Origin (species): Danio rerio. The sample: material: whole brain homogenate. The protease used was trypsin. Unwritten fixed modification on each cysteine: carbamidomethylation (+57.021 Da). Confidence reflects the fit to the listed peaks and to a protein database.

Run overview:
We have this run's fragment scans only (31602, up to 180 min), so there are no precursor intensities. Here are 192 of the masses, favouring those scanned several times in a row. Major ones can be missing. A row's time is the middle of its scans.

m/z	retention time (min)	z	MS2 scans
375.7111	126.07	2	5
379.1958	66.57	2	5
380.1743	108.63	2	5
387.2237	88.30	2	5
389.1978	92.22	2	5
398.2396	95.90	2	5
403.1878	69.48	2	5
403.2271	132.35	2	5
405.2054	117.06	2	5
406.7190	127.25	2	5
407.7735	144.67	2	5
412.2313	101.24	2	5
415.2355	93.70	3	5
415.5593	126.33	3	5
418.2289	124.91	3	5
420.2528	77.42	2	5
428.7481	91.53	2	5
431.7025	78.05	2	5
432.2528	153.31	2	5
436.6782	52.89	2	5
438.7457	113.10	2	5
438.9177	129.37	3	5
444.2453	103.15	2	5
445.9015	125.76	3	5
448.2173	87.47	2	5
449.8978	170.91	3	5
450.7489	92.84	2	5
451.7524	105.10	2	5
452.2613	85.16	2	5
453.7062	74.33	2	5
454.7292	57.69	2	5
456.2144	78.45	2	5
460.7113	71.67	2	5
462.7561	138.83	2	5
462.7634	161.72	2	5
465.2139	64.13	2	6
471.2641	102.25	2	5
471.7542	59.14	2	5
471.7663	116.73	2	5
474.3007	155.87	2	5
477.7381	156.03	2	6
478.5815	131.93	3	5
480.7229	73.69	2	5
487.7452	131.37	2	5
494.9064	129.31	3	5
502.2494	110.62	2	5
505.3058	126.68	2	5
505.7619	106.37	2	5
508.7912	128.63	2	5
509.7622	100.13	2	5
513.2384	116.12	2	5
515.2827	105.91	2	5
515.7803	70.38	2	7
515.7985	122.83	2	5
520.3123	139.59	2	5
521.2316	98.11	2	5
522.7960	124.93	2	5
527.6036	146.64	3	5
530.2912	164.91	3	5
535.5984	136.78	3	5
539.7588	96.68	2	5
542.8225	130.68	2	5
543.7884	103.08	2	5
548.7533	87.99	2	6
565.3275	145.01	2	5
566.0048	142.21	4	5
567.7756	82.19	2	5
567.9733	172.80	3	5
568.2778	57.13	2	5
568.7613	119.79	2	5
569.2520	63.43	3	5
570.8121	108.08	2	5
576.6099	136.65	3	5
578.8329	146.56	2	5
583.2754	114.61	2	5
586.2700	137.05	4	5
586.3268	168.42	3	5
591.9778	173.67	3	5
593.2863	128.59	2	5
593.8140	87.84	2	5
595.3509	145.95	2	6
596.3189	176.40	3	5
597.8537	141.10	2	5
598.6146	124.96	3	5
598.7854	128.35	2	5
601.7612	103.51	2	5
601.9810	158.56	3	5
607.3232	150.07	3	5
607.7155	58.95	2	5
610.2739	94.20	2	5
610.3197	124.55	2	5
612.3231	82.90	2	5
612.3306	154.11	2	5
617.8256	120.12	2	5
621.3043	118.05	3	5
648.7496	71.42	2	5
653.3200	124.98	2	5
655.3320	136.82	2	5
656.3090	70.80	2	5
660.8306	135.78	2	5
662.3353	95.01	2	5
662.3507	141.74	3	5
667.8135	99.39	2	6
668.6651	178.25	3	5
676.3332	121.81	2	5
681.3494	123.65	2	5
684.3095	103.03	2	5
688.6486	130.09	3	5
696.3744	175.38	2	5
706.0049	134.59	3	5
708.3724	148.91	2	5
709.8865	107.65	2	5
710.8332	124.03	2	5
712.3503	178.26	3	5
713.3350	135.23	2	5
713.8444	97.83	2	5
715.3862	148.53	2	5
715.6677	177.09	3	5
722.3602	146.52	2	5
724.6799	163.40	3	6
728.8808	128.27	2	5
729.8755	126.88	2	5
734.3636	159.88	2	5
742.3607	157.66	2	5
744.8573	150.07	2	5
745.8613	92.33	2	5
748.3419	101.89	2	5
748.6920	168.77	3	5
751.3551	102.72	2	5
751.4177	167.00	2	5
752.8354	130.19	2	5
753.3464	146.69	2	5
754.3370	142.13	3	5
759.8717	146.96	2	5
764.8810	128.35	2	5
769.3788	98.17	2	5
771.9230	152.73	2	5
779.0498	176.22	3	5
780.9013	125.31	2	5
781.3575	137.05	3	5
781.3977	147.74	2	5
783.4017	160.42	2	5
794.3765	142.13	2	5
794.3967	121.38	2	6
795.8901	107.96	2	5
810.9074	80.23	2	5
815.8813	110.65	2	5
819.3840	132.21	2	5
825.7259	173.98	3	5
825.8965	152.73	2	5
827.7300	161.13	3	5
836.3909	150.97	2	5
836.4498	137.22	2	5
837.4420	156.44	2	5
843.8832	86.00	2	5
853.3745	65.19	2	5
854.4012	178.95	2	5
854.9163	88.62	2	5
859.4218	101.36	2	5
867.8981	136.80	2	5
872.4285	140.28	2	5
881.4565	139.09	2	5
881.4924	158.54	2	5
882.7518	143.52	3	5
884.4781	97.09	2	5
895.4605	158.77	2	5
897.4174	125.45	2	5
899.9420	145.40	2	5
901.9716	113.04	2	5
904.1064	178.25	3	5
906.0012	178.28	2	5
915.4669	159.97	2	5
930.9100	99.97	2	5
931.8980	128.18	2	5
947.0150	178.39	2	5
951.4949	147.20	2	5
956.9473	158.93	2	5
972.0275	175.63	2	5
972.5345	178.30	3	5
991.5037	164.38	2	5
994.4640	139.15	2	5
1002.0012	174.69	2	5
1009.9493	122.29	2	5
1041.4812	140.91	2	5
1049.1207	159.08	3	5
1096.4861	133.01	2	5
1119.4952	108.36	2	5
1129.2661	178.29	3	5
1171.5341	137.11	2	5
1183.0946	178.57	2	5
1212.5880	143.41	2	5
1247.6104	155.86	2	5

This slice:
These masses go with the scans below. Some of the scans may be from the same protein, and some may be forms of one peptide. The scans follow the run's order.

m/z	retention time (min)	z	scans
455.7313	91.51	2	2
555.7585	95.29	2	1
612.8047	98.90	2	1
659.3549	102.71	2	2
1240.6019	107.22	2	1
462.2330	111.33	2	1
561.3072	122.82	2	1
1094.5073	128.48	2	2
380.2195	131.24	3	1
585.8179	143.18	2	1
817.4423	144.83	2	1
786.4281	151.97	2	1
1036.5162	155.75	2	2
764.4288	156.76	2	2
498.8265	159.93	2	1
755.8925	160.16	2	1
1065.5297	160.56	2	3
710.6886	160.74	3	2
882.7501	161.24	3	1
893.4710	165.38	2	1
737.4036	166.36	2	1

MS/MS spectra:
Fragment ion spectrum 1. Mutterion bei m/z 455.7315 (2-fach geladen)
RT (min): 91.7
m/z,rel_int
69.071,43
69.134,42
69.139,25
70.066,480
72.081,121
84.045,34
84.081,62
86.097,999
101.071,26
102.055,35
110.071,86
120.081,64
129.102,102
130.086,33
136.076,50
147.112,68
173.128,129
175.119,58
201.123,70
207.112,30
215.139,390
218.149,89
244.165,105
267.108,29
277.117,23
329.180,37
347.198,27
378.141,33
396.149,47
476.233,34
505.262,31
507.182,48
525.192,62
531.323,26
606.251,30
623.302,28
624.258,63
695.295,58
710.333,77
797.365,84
Peak identities: 84.045 imm(E-18); 84.081 imm(K-17); 86.097 imm(L/I); 102.055 imm(E); 120.081 imm(F); 129.102 y(1)-18; 130.086 y(1)-17; 147.112 y(1); 173.128 a(2); 201.123 b(2); 218.149 y(2); 277.117 internal-FE; 329.180 y(3)-18; 476.233 y(4); 623.302 y(5); 710.333 y(6); 797.365 y(7)
Candidate: ISSFEEAK (confident)
From: Serine/threonine-protein phosphatase (ppp3ca, F1QD93)

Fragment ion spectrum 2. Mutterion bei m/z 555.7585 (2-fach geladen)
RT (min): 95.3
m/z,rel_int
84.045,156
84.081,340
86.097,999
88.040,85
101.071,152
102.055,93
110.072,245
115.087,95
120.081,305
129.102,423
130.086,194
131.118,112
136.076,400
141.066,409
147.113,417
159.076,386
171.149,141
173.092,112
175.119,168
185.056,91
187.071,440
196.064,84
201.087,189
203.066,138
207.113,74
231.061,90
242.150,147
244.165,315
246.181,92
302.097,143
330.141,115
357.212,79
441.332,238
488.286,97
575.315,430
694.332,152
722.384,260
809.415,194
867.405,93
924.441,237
Peak identities: 84.045 imm(Q-17); 84.081 imm(K-17); 88.040 imm(D); 101.071 imm(Q); 120.081 imm(F); 129.102 y(1)-18; 130.086 y(1)-17; 147.113 y(1); 159.076 a(2); 187.071 b(2); 246.181 y(2); 302.097 b(3); 330.141 internal-SNQ; 357.212 y(3)-17; 488.286 y(4); 575.315 y(5); 722.384 y(6); 809.415 y(7); 924.441 y(8)
Candidate: ADDSFSNQVK (confident)
From: Serpin peptidase inhibitor, clade A (Alpha-1 antiproteinase, antitrypsin), member 10a precursor (serpina10a, A4IG87)

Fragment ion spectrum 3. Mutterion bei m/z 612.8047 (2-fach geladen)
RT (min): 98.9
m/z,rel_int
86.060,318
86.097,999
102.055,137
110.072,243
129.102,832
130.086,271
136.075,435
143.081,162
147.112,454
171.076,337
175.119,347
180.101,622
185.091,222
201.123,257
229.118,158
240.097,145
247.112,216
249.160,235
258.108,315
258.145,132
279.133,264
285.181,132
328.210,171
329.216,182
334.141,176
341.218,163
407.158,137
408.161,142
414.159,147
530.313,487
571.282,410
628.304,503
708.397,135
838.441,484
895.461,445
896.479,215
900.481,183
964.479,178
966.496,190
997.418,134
Peak identities: 86.097 imm(L/I); 102.055 imm(E); 129.102 y(1)-18; 130.086 y(1)-17; 147.112 y(1); 334.141 y(3)-17; 900.481 y(9)-64; 964.479 y(9)
Candidate: IM[Oxidation]TAIEQAM[Oxidation]GK (tentative)
From: Selenoprotein W (selenow, Q568W0), if the peptide is right

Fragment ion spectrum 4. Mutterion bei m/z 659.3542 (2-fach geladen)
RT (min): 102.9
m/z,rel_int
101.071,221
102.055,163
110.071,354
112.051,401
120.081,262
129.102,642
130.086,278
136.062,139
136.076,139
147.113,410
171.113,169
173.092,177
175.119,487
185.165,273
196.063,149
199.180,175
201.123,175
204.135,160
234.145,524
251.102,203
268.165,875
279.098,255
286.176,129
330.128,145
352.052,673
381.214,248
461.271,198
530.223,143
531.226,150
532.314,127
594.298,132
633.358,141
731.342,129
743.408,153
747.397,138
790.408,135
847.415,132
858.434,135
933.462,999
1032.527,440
Peak identities: 102.055 imm(E); 129.102 y(1)-18; 130.086 y(1)-17; 147.113 y(1); 173.092 b(2); 268.165 b(3)-18; 286.176 b(3); 461.271 y(5); 532.314 y(6); 633.358 y(7); 747.397 y(8); 858.434 y(9)-18; 933.462 y(10); 1032.527 y(11)
Candidate: ATIVGENTAGGTVK (confident)
From: Retinol-binding protein 3 isoform X1 (rbp3, A0AC58GUV7)

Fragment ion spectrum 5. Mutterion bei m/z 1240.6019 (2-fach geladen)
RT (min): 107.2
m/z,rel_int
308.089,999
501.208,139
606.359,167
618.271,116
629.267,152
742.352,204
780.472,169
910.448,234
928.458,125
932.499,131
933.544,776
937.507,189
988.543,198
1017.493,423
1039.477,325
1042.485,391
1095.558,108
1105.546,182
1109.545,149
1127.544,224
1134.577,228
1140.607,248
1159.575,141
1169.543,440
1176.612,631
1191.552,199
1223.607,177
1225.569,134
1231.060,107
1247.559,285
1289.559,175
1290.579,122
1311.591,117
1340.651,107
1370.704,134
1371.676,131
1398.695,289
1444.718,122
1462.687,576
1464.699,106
Peak identities: 742.352 y(6); 1042.485 y(9); 1340.651 y(12)
Candidate: ILFKNDDFM[Oxidation]NALVNSYVMSSR (tentative)
From: DDB1- and CUL4-associated factor 1 (dcaf1, A0AC58GCH7), if the peptide is right

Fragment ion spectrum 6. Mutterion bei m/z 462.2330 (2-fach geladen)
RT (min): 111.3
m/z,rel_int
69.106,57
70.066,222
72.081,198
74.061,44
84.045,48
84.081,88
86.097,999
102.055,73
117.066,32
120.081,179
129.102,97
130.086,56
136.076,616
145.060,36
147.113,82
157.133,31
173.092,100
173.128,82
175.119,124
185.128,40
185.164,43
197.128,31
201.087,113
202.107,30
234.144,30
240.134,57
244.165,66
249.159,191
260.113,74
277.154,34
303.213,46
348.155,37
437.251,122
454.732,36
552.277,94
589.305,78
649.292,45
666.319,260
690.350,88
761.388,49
Peak identities: 72.081 imm(V); 86.097 imm(L/I); 117.066 a(2); 136.076 imm(Y); 145.060 b(2); 175.119 y(1); 240.134 b(3)-18; 437.251 y(3); 552.277 y(4); 649.292 y(5)-17; 666.319 y(5); 761.388 y(6)-18
Candidate: GSINDYVR (confident)
From: Serpin peptidase inhibitor, clade A (Alpha-1 antiproteinase, antitrypsin), member 10a precursor (serpina10a, A4IG87)

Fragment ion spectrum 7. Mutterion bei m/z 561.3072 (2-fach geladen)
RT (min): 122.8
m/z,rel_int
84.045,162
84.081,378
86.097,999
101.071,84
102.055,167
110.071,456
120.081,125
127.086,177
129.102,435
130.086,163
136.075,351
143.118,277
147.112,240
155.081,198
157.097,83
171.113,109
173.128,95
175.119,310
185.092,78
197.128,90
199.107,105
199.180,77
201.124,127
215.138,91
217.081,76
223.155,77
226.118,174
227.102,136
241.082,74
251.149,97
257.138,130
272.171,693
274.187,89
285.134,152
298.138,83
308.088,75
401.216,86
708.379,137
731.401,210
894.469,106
Peak identities: 84.081 imm(K-17); 86.097 imm(L/I); 129.102 y(1)-18; 130.086 y(1)-17; 143.118 a(2); 147.112 y(1); 171.113 b(2)
Candidate: GLTDTATTLTK (tentative)
From: DDB1- and CUL4-associated factor 1 (dcaf1, A0AC58GCH7), if the peptide is right

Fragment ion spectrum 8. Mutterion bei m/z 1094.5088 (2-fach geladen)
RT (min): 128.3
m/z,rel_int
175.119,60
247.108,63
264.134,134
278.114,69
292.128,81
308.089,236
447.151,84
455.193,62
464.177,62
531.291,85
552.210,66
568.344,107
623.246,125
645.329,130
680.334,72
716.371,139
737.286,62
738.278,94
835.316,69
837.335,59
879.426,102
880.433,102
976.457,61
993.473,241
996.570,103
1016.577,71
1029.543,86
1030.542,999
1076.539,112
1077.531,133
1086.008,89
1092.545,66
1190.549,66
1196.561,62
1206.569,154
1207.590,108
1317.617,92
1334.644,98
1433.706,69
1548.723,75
Peak identities: 264.134 a(2); 278.114 internal-YN; 292.128 b(2); 455.193 b(3); 464.177 internal-YNAD; 531.291 y(5); 552.210 b(4)-17; 623.246 b(5)-17; 645.329 y(6); 716.371 y(7); 737.286 b(6)-18; 738.278 b(6)-17; 837.335 b(7)-17; 879.426 y(8); 880.433 y(8) isotope; 976.457 y(9)-17; 993.473 y(9); 1086.008 prec-17^2+; 1092.545 y(10); 1206.569 y(11); 1317.617 y(12)-17; 1334.644 y(12); 1433.706 y(13); 1548.723 y(14)
Candidate: QYYNADVQNVNYANGQQAK (confident)
From: Serpin peptidase inhibitor, clade A (Alpha-1 antiproteinase, antitrypsin), member 10a precursor (serpina10a, A4IG87)

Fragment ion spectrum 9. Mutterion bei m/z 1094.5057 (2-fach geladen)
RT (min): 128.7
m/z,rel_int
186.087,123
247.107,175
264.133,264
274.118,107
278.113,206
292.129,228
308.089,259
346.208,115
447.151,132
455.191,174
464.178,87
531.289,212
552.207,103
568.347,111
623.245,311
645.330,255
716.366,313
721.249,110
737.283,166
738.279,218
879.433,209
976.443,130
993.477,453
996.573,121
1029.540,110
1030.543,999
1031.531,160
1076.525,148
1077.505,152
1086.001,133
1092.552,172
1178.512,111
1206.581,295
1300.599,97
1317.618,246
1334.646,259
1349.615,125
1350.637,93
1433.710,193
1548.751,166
The same precursor as scan 8 and at about the same time. The peaks in common include that scan's y(7), y(8), y(9), y(10), y(11), y(12), y(13) and y(14).
Peak identities: 186.087 internal-NA; 264.133 a(2); 274.118 b(2)-18; 278.113 internal-YN; 292.129 b(2); 346.208 y(3); 455.191 b(3); 464.178 internal-YNAD; 531.289 y(5); 552.207 b(4)-17; 623.245 b(5)-17; 645.330 y(6); 716.366 y(7); 737.283 b(6)-18; 738.279 b(6)-17; 879.433 y(8); 976.443 y(9)-17; 993.477 y(9); 1086.001 prec-17^2+; 1092.552 y(10); 1178.512 b(10)-17; 1206.581 y(11); 1317.618 y(12)-17; 1334.646 y(12); 1433.710 y(13); 1548.751 y(14)
Candidate: QYYNADVQNVNYANGQQAK (confident)
From: Serpin peptidase inhibitor, clade A (Alpha-1 antiproteinase, antitrypsin), member 10a precursor (serpina10a, A4IG87)

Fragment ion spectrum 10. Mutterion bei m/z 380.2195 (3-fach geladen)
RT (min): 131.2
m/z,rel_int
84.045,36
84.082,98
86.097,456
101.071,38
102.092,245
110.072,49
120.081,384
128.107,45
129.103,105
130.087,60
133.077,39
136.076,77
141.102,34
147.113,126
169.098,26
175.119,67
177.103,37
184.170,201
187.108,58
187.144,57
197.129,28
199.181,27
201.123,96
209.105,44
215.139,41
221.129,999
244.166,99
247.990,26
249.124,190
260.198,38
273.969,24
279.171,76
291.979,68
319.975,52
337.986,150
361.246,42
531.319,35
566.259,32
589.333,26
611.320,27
Peak identities: 84.045 imm(E-18); 84.082 imm(K-17); 86.097 imm(L/I); 110.072 imm(H); 129.103 y(1)-18; 130.087 y(1)-17; 147.113 y(1); 209.105 b(2); 260.198 y(2); 361.246 y(3); 566.259 b(5)
Candidate: AHLDEVITLK (confident)
From: Gephyrin (gphnb, A0A8M9PSF7)

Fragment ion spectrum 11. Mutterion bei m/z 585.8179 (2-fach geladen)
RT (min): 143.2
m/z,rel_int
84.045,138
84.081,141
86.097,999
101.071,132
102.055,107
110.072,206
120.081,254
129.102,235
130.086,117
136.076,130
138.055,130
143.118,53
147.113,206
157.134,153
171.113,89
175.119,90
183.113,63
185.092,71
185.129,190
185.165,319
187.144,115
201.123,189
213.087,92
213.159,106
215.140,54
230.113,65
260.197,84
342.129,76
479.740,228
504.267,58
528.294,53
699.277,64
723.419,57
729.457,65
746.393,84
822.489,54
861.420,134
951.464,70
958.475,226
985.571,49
Peak identities: 84.045 imm(E-18); 84.081 imm(K-17); 86.097 imm(L/I); 102.055 imm(E); 129.102 y(1)-18; 130.086 y(1)-17; 147.113 y(1); 185.092 internal-PD-28; 185.165 a(2); 213.087 internal-PD; 213.159 b(2); 260.197 y(2); 342.129 internal-PDE; 479.740 y(8)^2+; 504.267 y(4); 746.393 y(6); 861.420 y(7); 958.475 y(8)
Candidate: IVPDEIDEIK (confident)
From: Gephyrin (gphnb, A0A8M9PSF7)

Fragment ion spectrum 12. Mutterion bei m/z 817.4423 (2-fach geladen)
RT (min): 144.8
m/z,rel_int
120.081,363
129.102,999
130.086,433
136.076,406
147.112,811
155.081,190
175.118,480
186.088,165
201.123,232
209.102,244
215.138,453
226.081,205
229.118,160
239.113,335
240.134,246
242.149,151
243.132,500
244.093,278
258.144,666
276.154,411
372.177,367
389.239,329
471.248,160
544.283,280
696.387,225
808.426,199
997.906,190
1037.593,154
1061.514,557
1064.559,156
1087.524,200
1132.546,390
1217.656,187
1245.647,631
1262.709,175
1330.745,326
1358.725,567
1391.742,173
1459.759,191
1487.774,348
Peak identities: 129.102 y(1)-18; 130.086 y(1)-17; 136.076 imm(Y); 147.112 y(1); 201.123 internal-EV-28; 215.138 a(2); 229.118 internal-EV; 243.132 b(2); 244.093 internal-GDA; 258.144 y(2)-18; 276.154 y(2); 372.177 b(3); 389.239 y(3); 471.248 b(4); 696.387 y(12)^2+; 808.426 prec-18^2+; 1061.514 b(9); 1064.559 y(9); 1132.546 b(10); 1217.656 a(11); 1245.647 b(11); 1262.709 y(11); 1358.725 b(12); 1391.742 y(12); 1487.774 b(13)
Candidate: LEEVVYRGDALLEK (confident)
From: Mediator of RNA polymerase II transcription subunit 21 (med21, Q7ZTI5)

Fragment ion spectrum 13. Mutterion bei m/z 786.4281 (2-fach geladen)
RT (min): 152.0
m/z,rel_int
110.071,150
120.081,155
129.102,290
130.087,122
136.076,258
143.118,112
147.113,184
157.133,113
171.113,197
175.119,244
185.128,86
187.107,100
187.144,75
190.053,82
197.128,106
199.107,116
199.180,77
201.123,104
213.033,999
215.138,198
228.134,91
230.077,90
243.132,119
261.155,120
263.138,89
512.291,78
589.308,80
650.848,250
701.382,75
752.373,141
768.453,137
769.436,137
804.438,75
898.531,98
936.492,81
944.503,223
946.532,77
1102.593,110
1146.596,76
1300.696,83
Peak identities: 129.102 y(1)-18; 130.087 y(1)-17; 143.118 a(2); 147.113 y(1); 171.113 b(2); 187.107 y(2)-17; 261.155 y(3); 650.848 y(14)^2+; 701.382 y(15)^2+; 898.531 y(10); 1102.593 y(12); 1300.696 y(14)
Candidate: GLTPTGM[Oxidation]LPSGVLAGGK (fairly confident)
From: Serine/threonine-protein phosphatase (ppp3ca, F1QD93)

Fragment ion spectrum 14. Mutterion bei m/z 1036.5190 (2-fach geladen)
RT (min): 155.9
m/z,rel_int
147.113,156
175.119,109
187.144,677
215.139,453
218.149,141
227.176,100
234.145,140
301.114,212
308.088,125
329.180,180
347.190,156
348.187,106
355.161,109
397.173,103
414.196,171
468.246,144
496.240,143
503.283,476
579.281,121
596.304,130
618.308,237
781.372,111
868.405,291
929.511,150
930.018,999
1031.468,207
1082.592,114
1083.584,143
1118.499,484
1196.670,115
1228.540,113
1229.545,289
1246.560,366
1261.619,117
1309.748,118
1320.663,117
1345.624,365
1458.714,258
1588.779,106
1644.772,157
Peak identities: 147.113 y(1); 187.144 a(2); 215.139 b(2); 218.149 y(2); 301.114 internal-NGE; 329.180 y(3)-18; 347.190 y(3); 414.196 internal-NGEL; 468.246 b(5)-17; 503.283 y(5); 596.304 b(6)-18; 618.308 y(6); 781.372 y(7); 868.405 y(8); 1031.468 y(9); 1118.499 y(10); 1228.540 y(11)-18; 1246.560 y(11); 1345.624 y(12); 1458.714 y(13); 1644.772 y(15)
Candidate: TIVNGELVQSYSYDGVEAK (fairly confident)
From: Fatty acid-binding protein, intestinal (fabp2, Q8AX65)

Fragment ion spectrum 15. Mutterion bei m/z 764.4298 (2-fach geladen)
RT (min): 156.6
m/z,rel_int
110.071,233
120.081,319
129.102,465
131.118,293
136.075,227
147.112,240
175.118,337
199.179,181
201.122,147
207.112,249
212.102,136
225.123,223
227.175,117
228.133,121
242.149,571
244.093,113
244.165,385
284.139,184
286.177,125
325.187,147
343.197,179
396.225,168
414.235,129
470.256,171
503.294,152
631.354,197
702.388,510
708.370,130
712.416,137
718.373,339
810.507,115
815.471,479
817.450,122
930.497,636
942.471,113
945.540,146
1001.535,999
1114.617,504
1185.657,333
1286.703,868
Peak identities: 175.118 y(1); 225.123 b(2)-17; 242.149 b(2); 286.177 internal-TAL; 325.187 b(3)-18; 343.197 b(3); 396.225 b(4)-18; 414.235 b(4); 503.294 y(4); 631.354 y(5); 702.388 y(6); 815.471 y(7); 930.497 y(8); 1001.535 y(9); 1114.617 y(10); 1185.657 y(11); 1286.703 y(12)
Candidate: IQTALADIAQSQLR (confident)
From: Mediator of RNA polymerase II transcription subunit 21 (med21, Q7ZTI5)

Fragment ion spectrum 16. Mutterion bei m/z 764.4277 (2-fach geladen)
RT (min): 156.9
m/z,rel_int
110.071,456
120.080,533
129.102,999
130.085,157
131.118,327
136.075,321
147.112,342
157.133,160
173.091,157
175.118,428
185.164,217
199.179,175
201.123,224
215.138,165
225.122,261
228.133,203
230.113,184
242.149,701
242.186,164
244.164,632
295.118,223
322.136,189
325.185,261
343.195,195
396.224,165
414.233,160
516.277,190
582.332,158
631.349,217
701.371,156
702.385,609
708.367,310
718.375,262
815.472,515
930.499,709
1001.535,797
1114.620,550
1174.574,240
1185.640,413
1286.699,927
Same precursor as scan 15 and at about the same time. Recurring here: scan 15's y(1), y(5), y(6), y(7), y(8), y(9), y(10) and y(12).
Peak identities: 173.091 internal-TA; 175.118 y(1); 225.122 b(2)-17; 230.113 internal-QT; 242.149 b(2); 325.185 b(3)-18; 343.195 b(3); 396.224 b(4)-18; 414.233 b(4); 631.349 y(5); 702.385 y(6); 815.472 y(7); 930.499 y(8); 1001.535 y(9); 1114.620 y(10); 1286.699 y(12)
Candidate: IQTALADIAQSQLR (confident)
From: Mediator of RNA polymerase II transcription subunit 21 (med21, Q7ZTI5)

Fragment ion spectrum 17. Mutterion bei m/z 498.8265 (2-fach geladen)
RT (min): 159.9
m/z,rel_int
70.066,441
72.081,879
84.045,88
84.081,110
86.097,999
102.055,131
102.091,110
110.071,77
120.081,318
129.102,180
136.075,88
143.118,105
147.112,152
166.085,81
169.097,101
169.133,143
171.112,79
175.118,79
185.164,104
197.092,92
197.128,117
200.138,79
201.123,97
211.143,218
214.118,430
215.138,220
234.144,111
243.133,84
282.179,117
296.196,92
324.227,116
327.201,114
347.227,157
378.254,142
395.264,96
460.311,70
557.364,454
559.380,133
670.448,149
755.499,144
Peak identities: 70.066 imm(P); 72.081 imm(V); 84.081 imm(K-17); 86.097 imm(L/I); 129.102 y(1)-18; 147.112 y(1); 197.092 b(2)-17; 201.123 internal-IS; 211.143 internal-IP; 214.118 b(2); 234.144 y(2); 324.227 internal-IIP; 327.201 b(3); 347.227 y(3); 460.311 y(4); 557.364 y(5); 670.448 y(6)
Candidate: VNIIPLISK (confident)
From: a variant or close relative of Septin 4b isoform X1 (septin4b, A0AC58H9N7)

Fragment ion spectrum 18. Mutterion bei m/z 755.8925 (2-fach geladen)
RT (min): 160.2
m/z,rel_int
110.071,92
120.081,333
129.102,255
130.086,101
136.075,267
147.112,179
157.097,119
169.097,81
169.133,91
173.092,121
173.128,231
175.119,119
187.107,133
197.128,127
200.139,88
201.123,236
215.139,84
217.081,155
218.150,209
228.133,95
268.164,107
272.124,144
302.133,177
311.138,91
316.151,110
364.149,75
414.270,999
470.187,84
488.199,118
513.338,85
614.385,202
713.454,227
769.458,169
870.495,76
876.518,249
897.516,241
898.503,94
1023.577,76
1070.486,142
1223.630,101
Peak identities: 120.081 imm(F); 129.102 a(2); 130.086 y(1)-17; 136.075 imm(Y); 147.112 y(1); 157.097 b(2); 169.133 internal-VP-28; 197.128 internal-VP; 200.139 y(2)-18; 201.123 y(2)-17; 217.081 internal-DT; 218.150 y(2); 268.164 internal-PVA; 272.124 b(3); 311.138 internal-FY; 364.149 internal-TDF; 414.270 y(4); 470.187 b(5)-18; 488.199 b(5); 513.338 y(5); 614.385 y(6); 713.454 y(7); 876.518 y(8); 1023.577 y(9)
Candidate: VGDTDFYVTVPVAK (confident)
From: Retinol-binding protein 3 isoform X1 (rbp3, A0AC58GUV7)

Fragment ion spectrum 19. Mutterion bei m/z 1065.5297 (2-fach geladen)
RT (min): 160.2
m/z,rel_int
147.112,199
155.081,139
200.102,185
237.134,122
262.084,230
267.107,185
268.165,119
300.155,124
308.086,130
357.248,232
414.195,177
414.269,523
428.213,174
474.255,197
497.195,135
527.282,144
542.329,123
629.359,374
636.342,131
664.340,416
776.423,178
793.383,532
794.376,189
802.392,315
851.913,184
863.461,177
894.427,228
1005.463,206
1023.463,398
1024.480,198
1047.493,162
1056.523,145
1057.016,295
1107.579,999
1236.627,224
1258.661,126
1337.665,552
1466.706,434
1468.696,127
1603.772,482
Peak identities: 147.112 y(1); 155.081 internal-GP; 200.102 b(3); 237.134 internal-VH; 267.107 internal-HE; 268.165 internal-GPL; 300.155 internal-ALD; 357.248 y(3); 414.269 y(4); 428.213 b(5); 497.195 internal-HETE; 527.282 b(6); 542.329 y(5); 629.359 y(6); 636.342 a(7); 664.340 b(7); 776.423 y(7); 793.383 b(8); 802.392 y(14)^2+; 851.913 y(15)^2+; 863.461 y(8); 894.427 b(9); 1005.463 b(10)-18; 1023.463 b(10); 1056.523 prec-18^2+; 1057.016 prec-17^2+; 1107.579 y(10); 1236.627 y(11); 1337.665 y(12); 1466.706 y(13); 1603.772 y(14)
Candidate: GAALDVHETEPFSFSQGPLK (confident)
From: C-terminal-binding protein 1 isoform X1 (ctbp1l, A0A8M2BKF1)

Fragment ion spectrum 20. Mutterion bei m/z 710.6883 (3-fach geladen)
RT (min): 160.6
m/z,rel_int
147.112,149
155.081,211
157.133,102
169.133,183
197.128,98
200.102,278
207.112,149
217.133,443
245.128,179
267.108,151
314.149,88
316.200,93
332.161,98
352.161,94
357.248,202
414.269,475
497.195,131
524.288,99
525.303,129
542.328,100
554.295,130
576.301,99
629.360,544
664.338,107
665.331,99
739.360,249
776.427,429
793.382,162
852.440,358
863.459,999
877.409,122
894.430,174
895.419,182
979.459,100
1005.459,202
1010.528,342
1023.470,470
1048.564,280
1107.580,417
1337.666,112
The same neutral mass as scan 19, in a different charge state and at about the same time. Shared peaks include that scan's y(3), y(4), y(5), y(6), y(7), y(8), y(10) and y(12).
Peak identities: 147.112 y(1); 155.081 internal-GP; 200.102 b(3); 217.133 internal-PF-28; 245.128 internal-PF; 267.108 internal-HE; 314.149 internal-PFS-18; 332.161 internal-PFS; 352.161 internal-DVH; 357.248 y(3); 414.269 y(4); 497.195 internal-HETE; 525.303 y(5)-17; 542.328 y(5); 554.295 y(10)^2+; 629.360 y(6); 664.338 b(7); 776.427 y(7); 793.382 b(8); 863.459 y(8); 894.430 b(9); 1005.459 b(10)-18; 1010.528 y(9); 1023.470 b(10); 1107.580 y(10); 1337.666 y(12)
Candidate: GAALDVHETEPFSFSQGPLK (confident)
From: C-terminal-binding protein 1 isoform X1 (ctbp1l, A0A8M2BKF1)

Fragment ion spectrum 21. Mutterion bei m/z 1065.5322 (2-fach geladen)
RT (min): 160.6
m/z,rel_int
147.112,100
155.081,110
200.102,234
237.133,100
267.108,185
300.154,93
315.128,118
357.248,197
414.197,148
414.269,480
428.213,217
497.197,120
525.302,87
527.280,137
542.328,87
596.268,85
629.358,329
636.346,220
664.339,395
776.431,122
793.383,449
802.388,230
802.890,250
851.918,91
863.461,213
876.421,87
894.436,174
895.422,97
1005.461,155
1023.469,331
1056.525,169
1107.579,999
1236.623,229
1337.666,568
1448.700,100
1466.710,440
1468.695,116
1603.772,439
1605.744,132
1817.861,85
Same precursor as scan 19 and at about the same time. The peaks in common include that scan's y(8), y(10), y(11), y(12), y(13), y(14), y(14)^2+ and y(15)^2+.
Peak identities: 147.112 y(1); 155.081 internal-GP; 200.102 b(3); 237.133 internal-VH; 267.108 internal-HE; 300.154 internal-ALD; 357.248 y(3); 414.269 y(4); 428.213 b(5); 497.197 internal-HETE; 525.302 y(5)-17; 527.280 b(6); 542.328 y(5); 629.358 y(6); 636.346 a(7); 664.339 b(7); 776.431 y(7); 793.383 b(8); 802.388 y(14)^2+; 802.890 y(14)^2+ isotope; 851.918 y(15)^2+; 863.461 y(8); 876.421 b(9)-18; 894.436 b(9); 1005.461 b(10)-18; 1023.469 b(10); 1056.525 prec-18^2+; 1107.579 y(10); 1236.623 y(11); 1337.666 y(12); 1448.700 y(13)-18; 1466.710 y(13); 1603.772 y(14); 1817.861 y(16)
Candidate: GAALDVHETEPFSFSQGPLK (confident)
From: C-terminal-binding protein 1 isoform X1 (ctbp1l, A0A8M2BKF1)

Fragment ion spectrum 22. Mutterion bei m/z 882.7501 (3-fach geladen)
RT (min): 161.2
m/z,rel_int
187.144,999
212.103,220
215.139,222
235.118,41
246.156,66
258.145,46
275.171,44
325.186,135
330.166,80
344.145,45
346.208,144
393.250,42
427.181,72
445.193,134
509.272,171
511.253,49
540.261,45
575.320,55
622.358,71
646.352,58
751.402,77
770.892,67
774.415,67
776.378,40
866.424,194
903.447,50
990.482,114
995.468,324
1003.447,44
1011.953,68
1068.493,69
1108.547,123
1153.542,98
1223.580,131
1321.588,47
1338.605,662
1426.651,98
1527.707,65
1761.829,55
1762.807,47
Peak identities: 246.156 y(2); 511.253 b(5); 575.320 y(5); 646.352 y(6); 774.415 y(7); 903.447 y(8); 990.482 y(9); 1003.447 y(17)-17^2+; 1011.953 y(17)^2+; 1068.493 y(18)^2+; 1153.542 y(10); 1426.651 y(12); 1527.707 y(13); 1761.829 y(15)
Candidate: DAPNLICTPHTSWYSEQASIEAR (confident)
From: C-terminal-binding protein 1 isoform X1 (ctbp1l, A0A8M2BKF1)

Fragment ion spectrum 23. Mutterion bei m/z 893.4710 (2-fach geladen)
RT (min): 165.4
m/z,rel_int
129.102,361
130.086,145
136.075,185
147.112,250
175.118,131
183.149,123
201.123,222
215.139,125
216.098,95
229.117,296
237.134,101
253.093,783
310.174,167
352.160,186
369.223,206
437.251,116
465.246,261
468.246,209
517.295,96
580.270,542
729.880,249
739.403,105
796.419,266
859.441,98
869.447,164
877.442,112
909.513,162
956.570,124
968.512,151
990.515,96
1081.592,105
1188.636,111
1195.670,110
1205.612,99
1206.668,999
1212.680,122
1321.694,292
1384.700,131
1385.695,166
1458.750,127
Peak identities: 129.102 y(1)-18; 130.086 y(1)-17; 136.075 imm(Y); 147.112 y(1); 201.123 a(2); 215.139 internal-TI; 216.098 internal-GGT; 229.117 b(2); 237.134 internal-VH; 253.093 internal-HD; 310.174 y(2); 352.160 internal-VHD; 437.251 a(4); 465.246 b(4); 468.246 y(4); 580.270 b(5); 729.880 y(14)^2+; 739.403 y(7); 796.419 y(8); 877.442 b(8); 909.513 y(9); 990.515 b(9); 1205.612 b(12); 1206.668 y(12); 1321.694 y(13); 1458.750 y(14)
Candidate: DLVHDPSLLGGTISAYK (confident)
From: Gephyrin (gphnb, A0A8M9PSF7)

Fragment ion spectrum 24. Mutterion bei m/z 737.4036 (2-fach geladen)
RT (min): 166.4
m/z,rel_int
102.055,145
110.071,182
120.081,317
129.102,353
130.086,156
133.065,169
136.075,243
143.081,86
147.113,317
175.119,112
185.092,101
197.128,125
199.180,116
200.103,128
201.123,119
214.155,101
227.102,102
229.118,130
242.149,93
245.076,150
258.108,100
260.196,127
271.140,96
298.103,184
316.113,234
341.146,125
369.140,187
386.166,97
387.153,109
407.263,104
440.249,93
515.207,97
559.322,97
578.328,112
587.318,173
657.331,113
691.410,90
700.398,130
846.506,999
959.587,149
Peak identities: 102.055 a(1); 120.081 imm(F); 129.102 y(1)-18; 130.086 y(1)-17; 143.081 internal-AA; 147.113 y(1); 200.103 internal-AQ; 214.155 internal-QI-28; 242.149 internal-QI; 245.076 b(2); 258.108 internal-DAA; 260.196 y(2); 271.140 internal-AAQ; 298.103 b(3)-18; 316.113 b(3); 369.140 b(4)-18; 386.166 internal-DAAQ; 387.153 b(4); 407.263 y(3); 440.249 internal-PATGL; 515.207 b(5); 587.318 internal-PATGLF; 846.506 y(8); 959.587 y(9)
Candidate: EDAAQIPATGLFIK (confident)
From: Serpin peptidase inhibitor, clade A (Alpha-1 antiproteinase, antitrypsin), member 10a precursor (serpina10a, A4IG87)

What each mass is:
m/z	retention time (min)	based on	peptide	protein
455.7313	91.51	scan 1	ISSFEEAK	ppp3ca
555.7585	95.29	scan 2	ADDSFSNQVK	serpina10a
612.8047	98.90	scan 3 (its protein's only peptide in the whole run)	IM[Oxidation]TAIEQAM[Oxidation]GK (uncertain)	selenow, if the peptide is right (rests on one peptide)
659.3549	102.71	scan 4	ATIVGENTAGGTVK	rbp3
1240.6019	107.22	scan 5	ILFKNDDFM[Oxidation]NALVNSYVMSSR (uncertain)	dcaf1, if the peptide is right
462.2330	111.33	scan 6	GSINDYVR	serpina10a
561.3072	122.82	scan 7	GLTDTATTLTK (uncertain)	dcaf1, if the peptide is right
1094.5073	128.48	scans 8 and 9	QYYNADVQNVNYANGQQAK	serpina10a
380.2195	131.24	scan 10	AHLDEVITLK	gphnb
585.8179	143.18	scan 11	IVPDEIDEIK	gphnb
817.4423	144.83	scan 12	LEEVVYRGDALLEK	med21
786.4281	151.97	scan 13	GLTPTGM[Oxidation]LPSGVLAGGK	ppp3ca
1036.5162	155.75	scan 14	TIVNGELVQSYSYDGVEAK	fabp2
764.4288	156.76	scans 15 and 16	IQTALADIAQSQLR	med21
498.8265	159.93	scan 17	VNIIPLISK	a variant or close relative of septin4b
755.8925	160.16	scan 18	VGDTDFYVTVPVAK	rbp3
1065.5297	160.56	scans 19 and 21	GAALDVHETEPFSFSQGPLK	ctbp1l
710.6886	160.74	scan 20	GAALDVHETEPFSFSQGPLK	ctbp1l
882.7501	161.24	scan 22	DAPNLICTPHTSWYSEQASIEAR	ctbp1l
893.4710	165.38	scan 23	DLVHDPSLLGGTISAYK	gphnb
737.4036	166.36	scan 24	EDAAQIPATGLFIK	serpina10a

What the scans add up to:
- Scans 1 and 13: 2 peptides of Serine/threonine-protein phosphatase (ppp3ca, F1QD93). These scans cover residues 425-441 and 473-480 of its 521 residues.
- Scans 2, 6, 8, 9 and 24: 4 peptides of Serpin peptidase inhibitor, clade A (Alpha-1 antiproteinase, antitrypsin), member 10a precursor (serpina10a, A4IG87). These scans cover residues 105-118 and 123-159 of its 391 residues.
- Scans 4 and 18: 2 peptides of Retinol-binding protein 3 isoform X1 (rbp3, A0AC58GUV7). These scans cover residues 249-262 and 268-281 of its 615 residues.
- Scans 10, 11 and 23: 3 peptides of Gephyrin (gphnb, A0A8M9PSF7). These scans cover residues 41-67 and 310-319 of its 799 residues.
- Scans 12, 15 and 16: 2 peptides of Mediator of RNA polymerase II transcription subunit 21 (med21, Q7ZTI5). These scans cover residues 104-131 of its 145 residues.
- Scans 19, 20, 21 and 22: 2 peptides of C-terminal-binding protein 1 isoform X1 (ctbp1l, A0A8M2BKF1). These scans cover residues 341-383 of its 498 residues.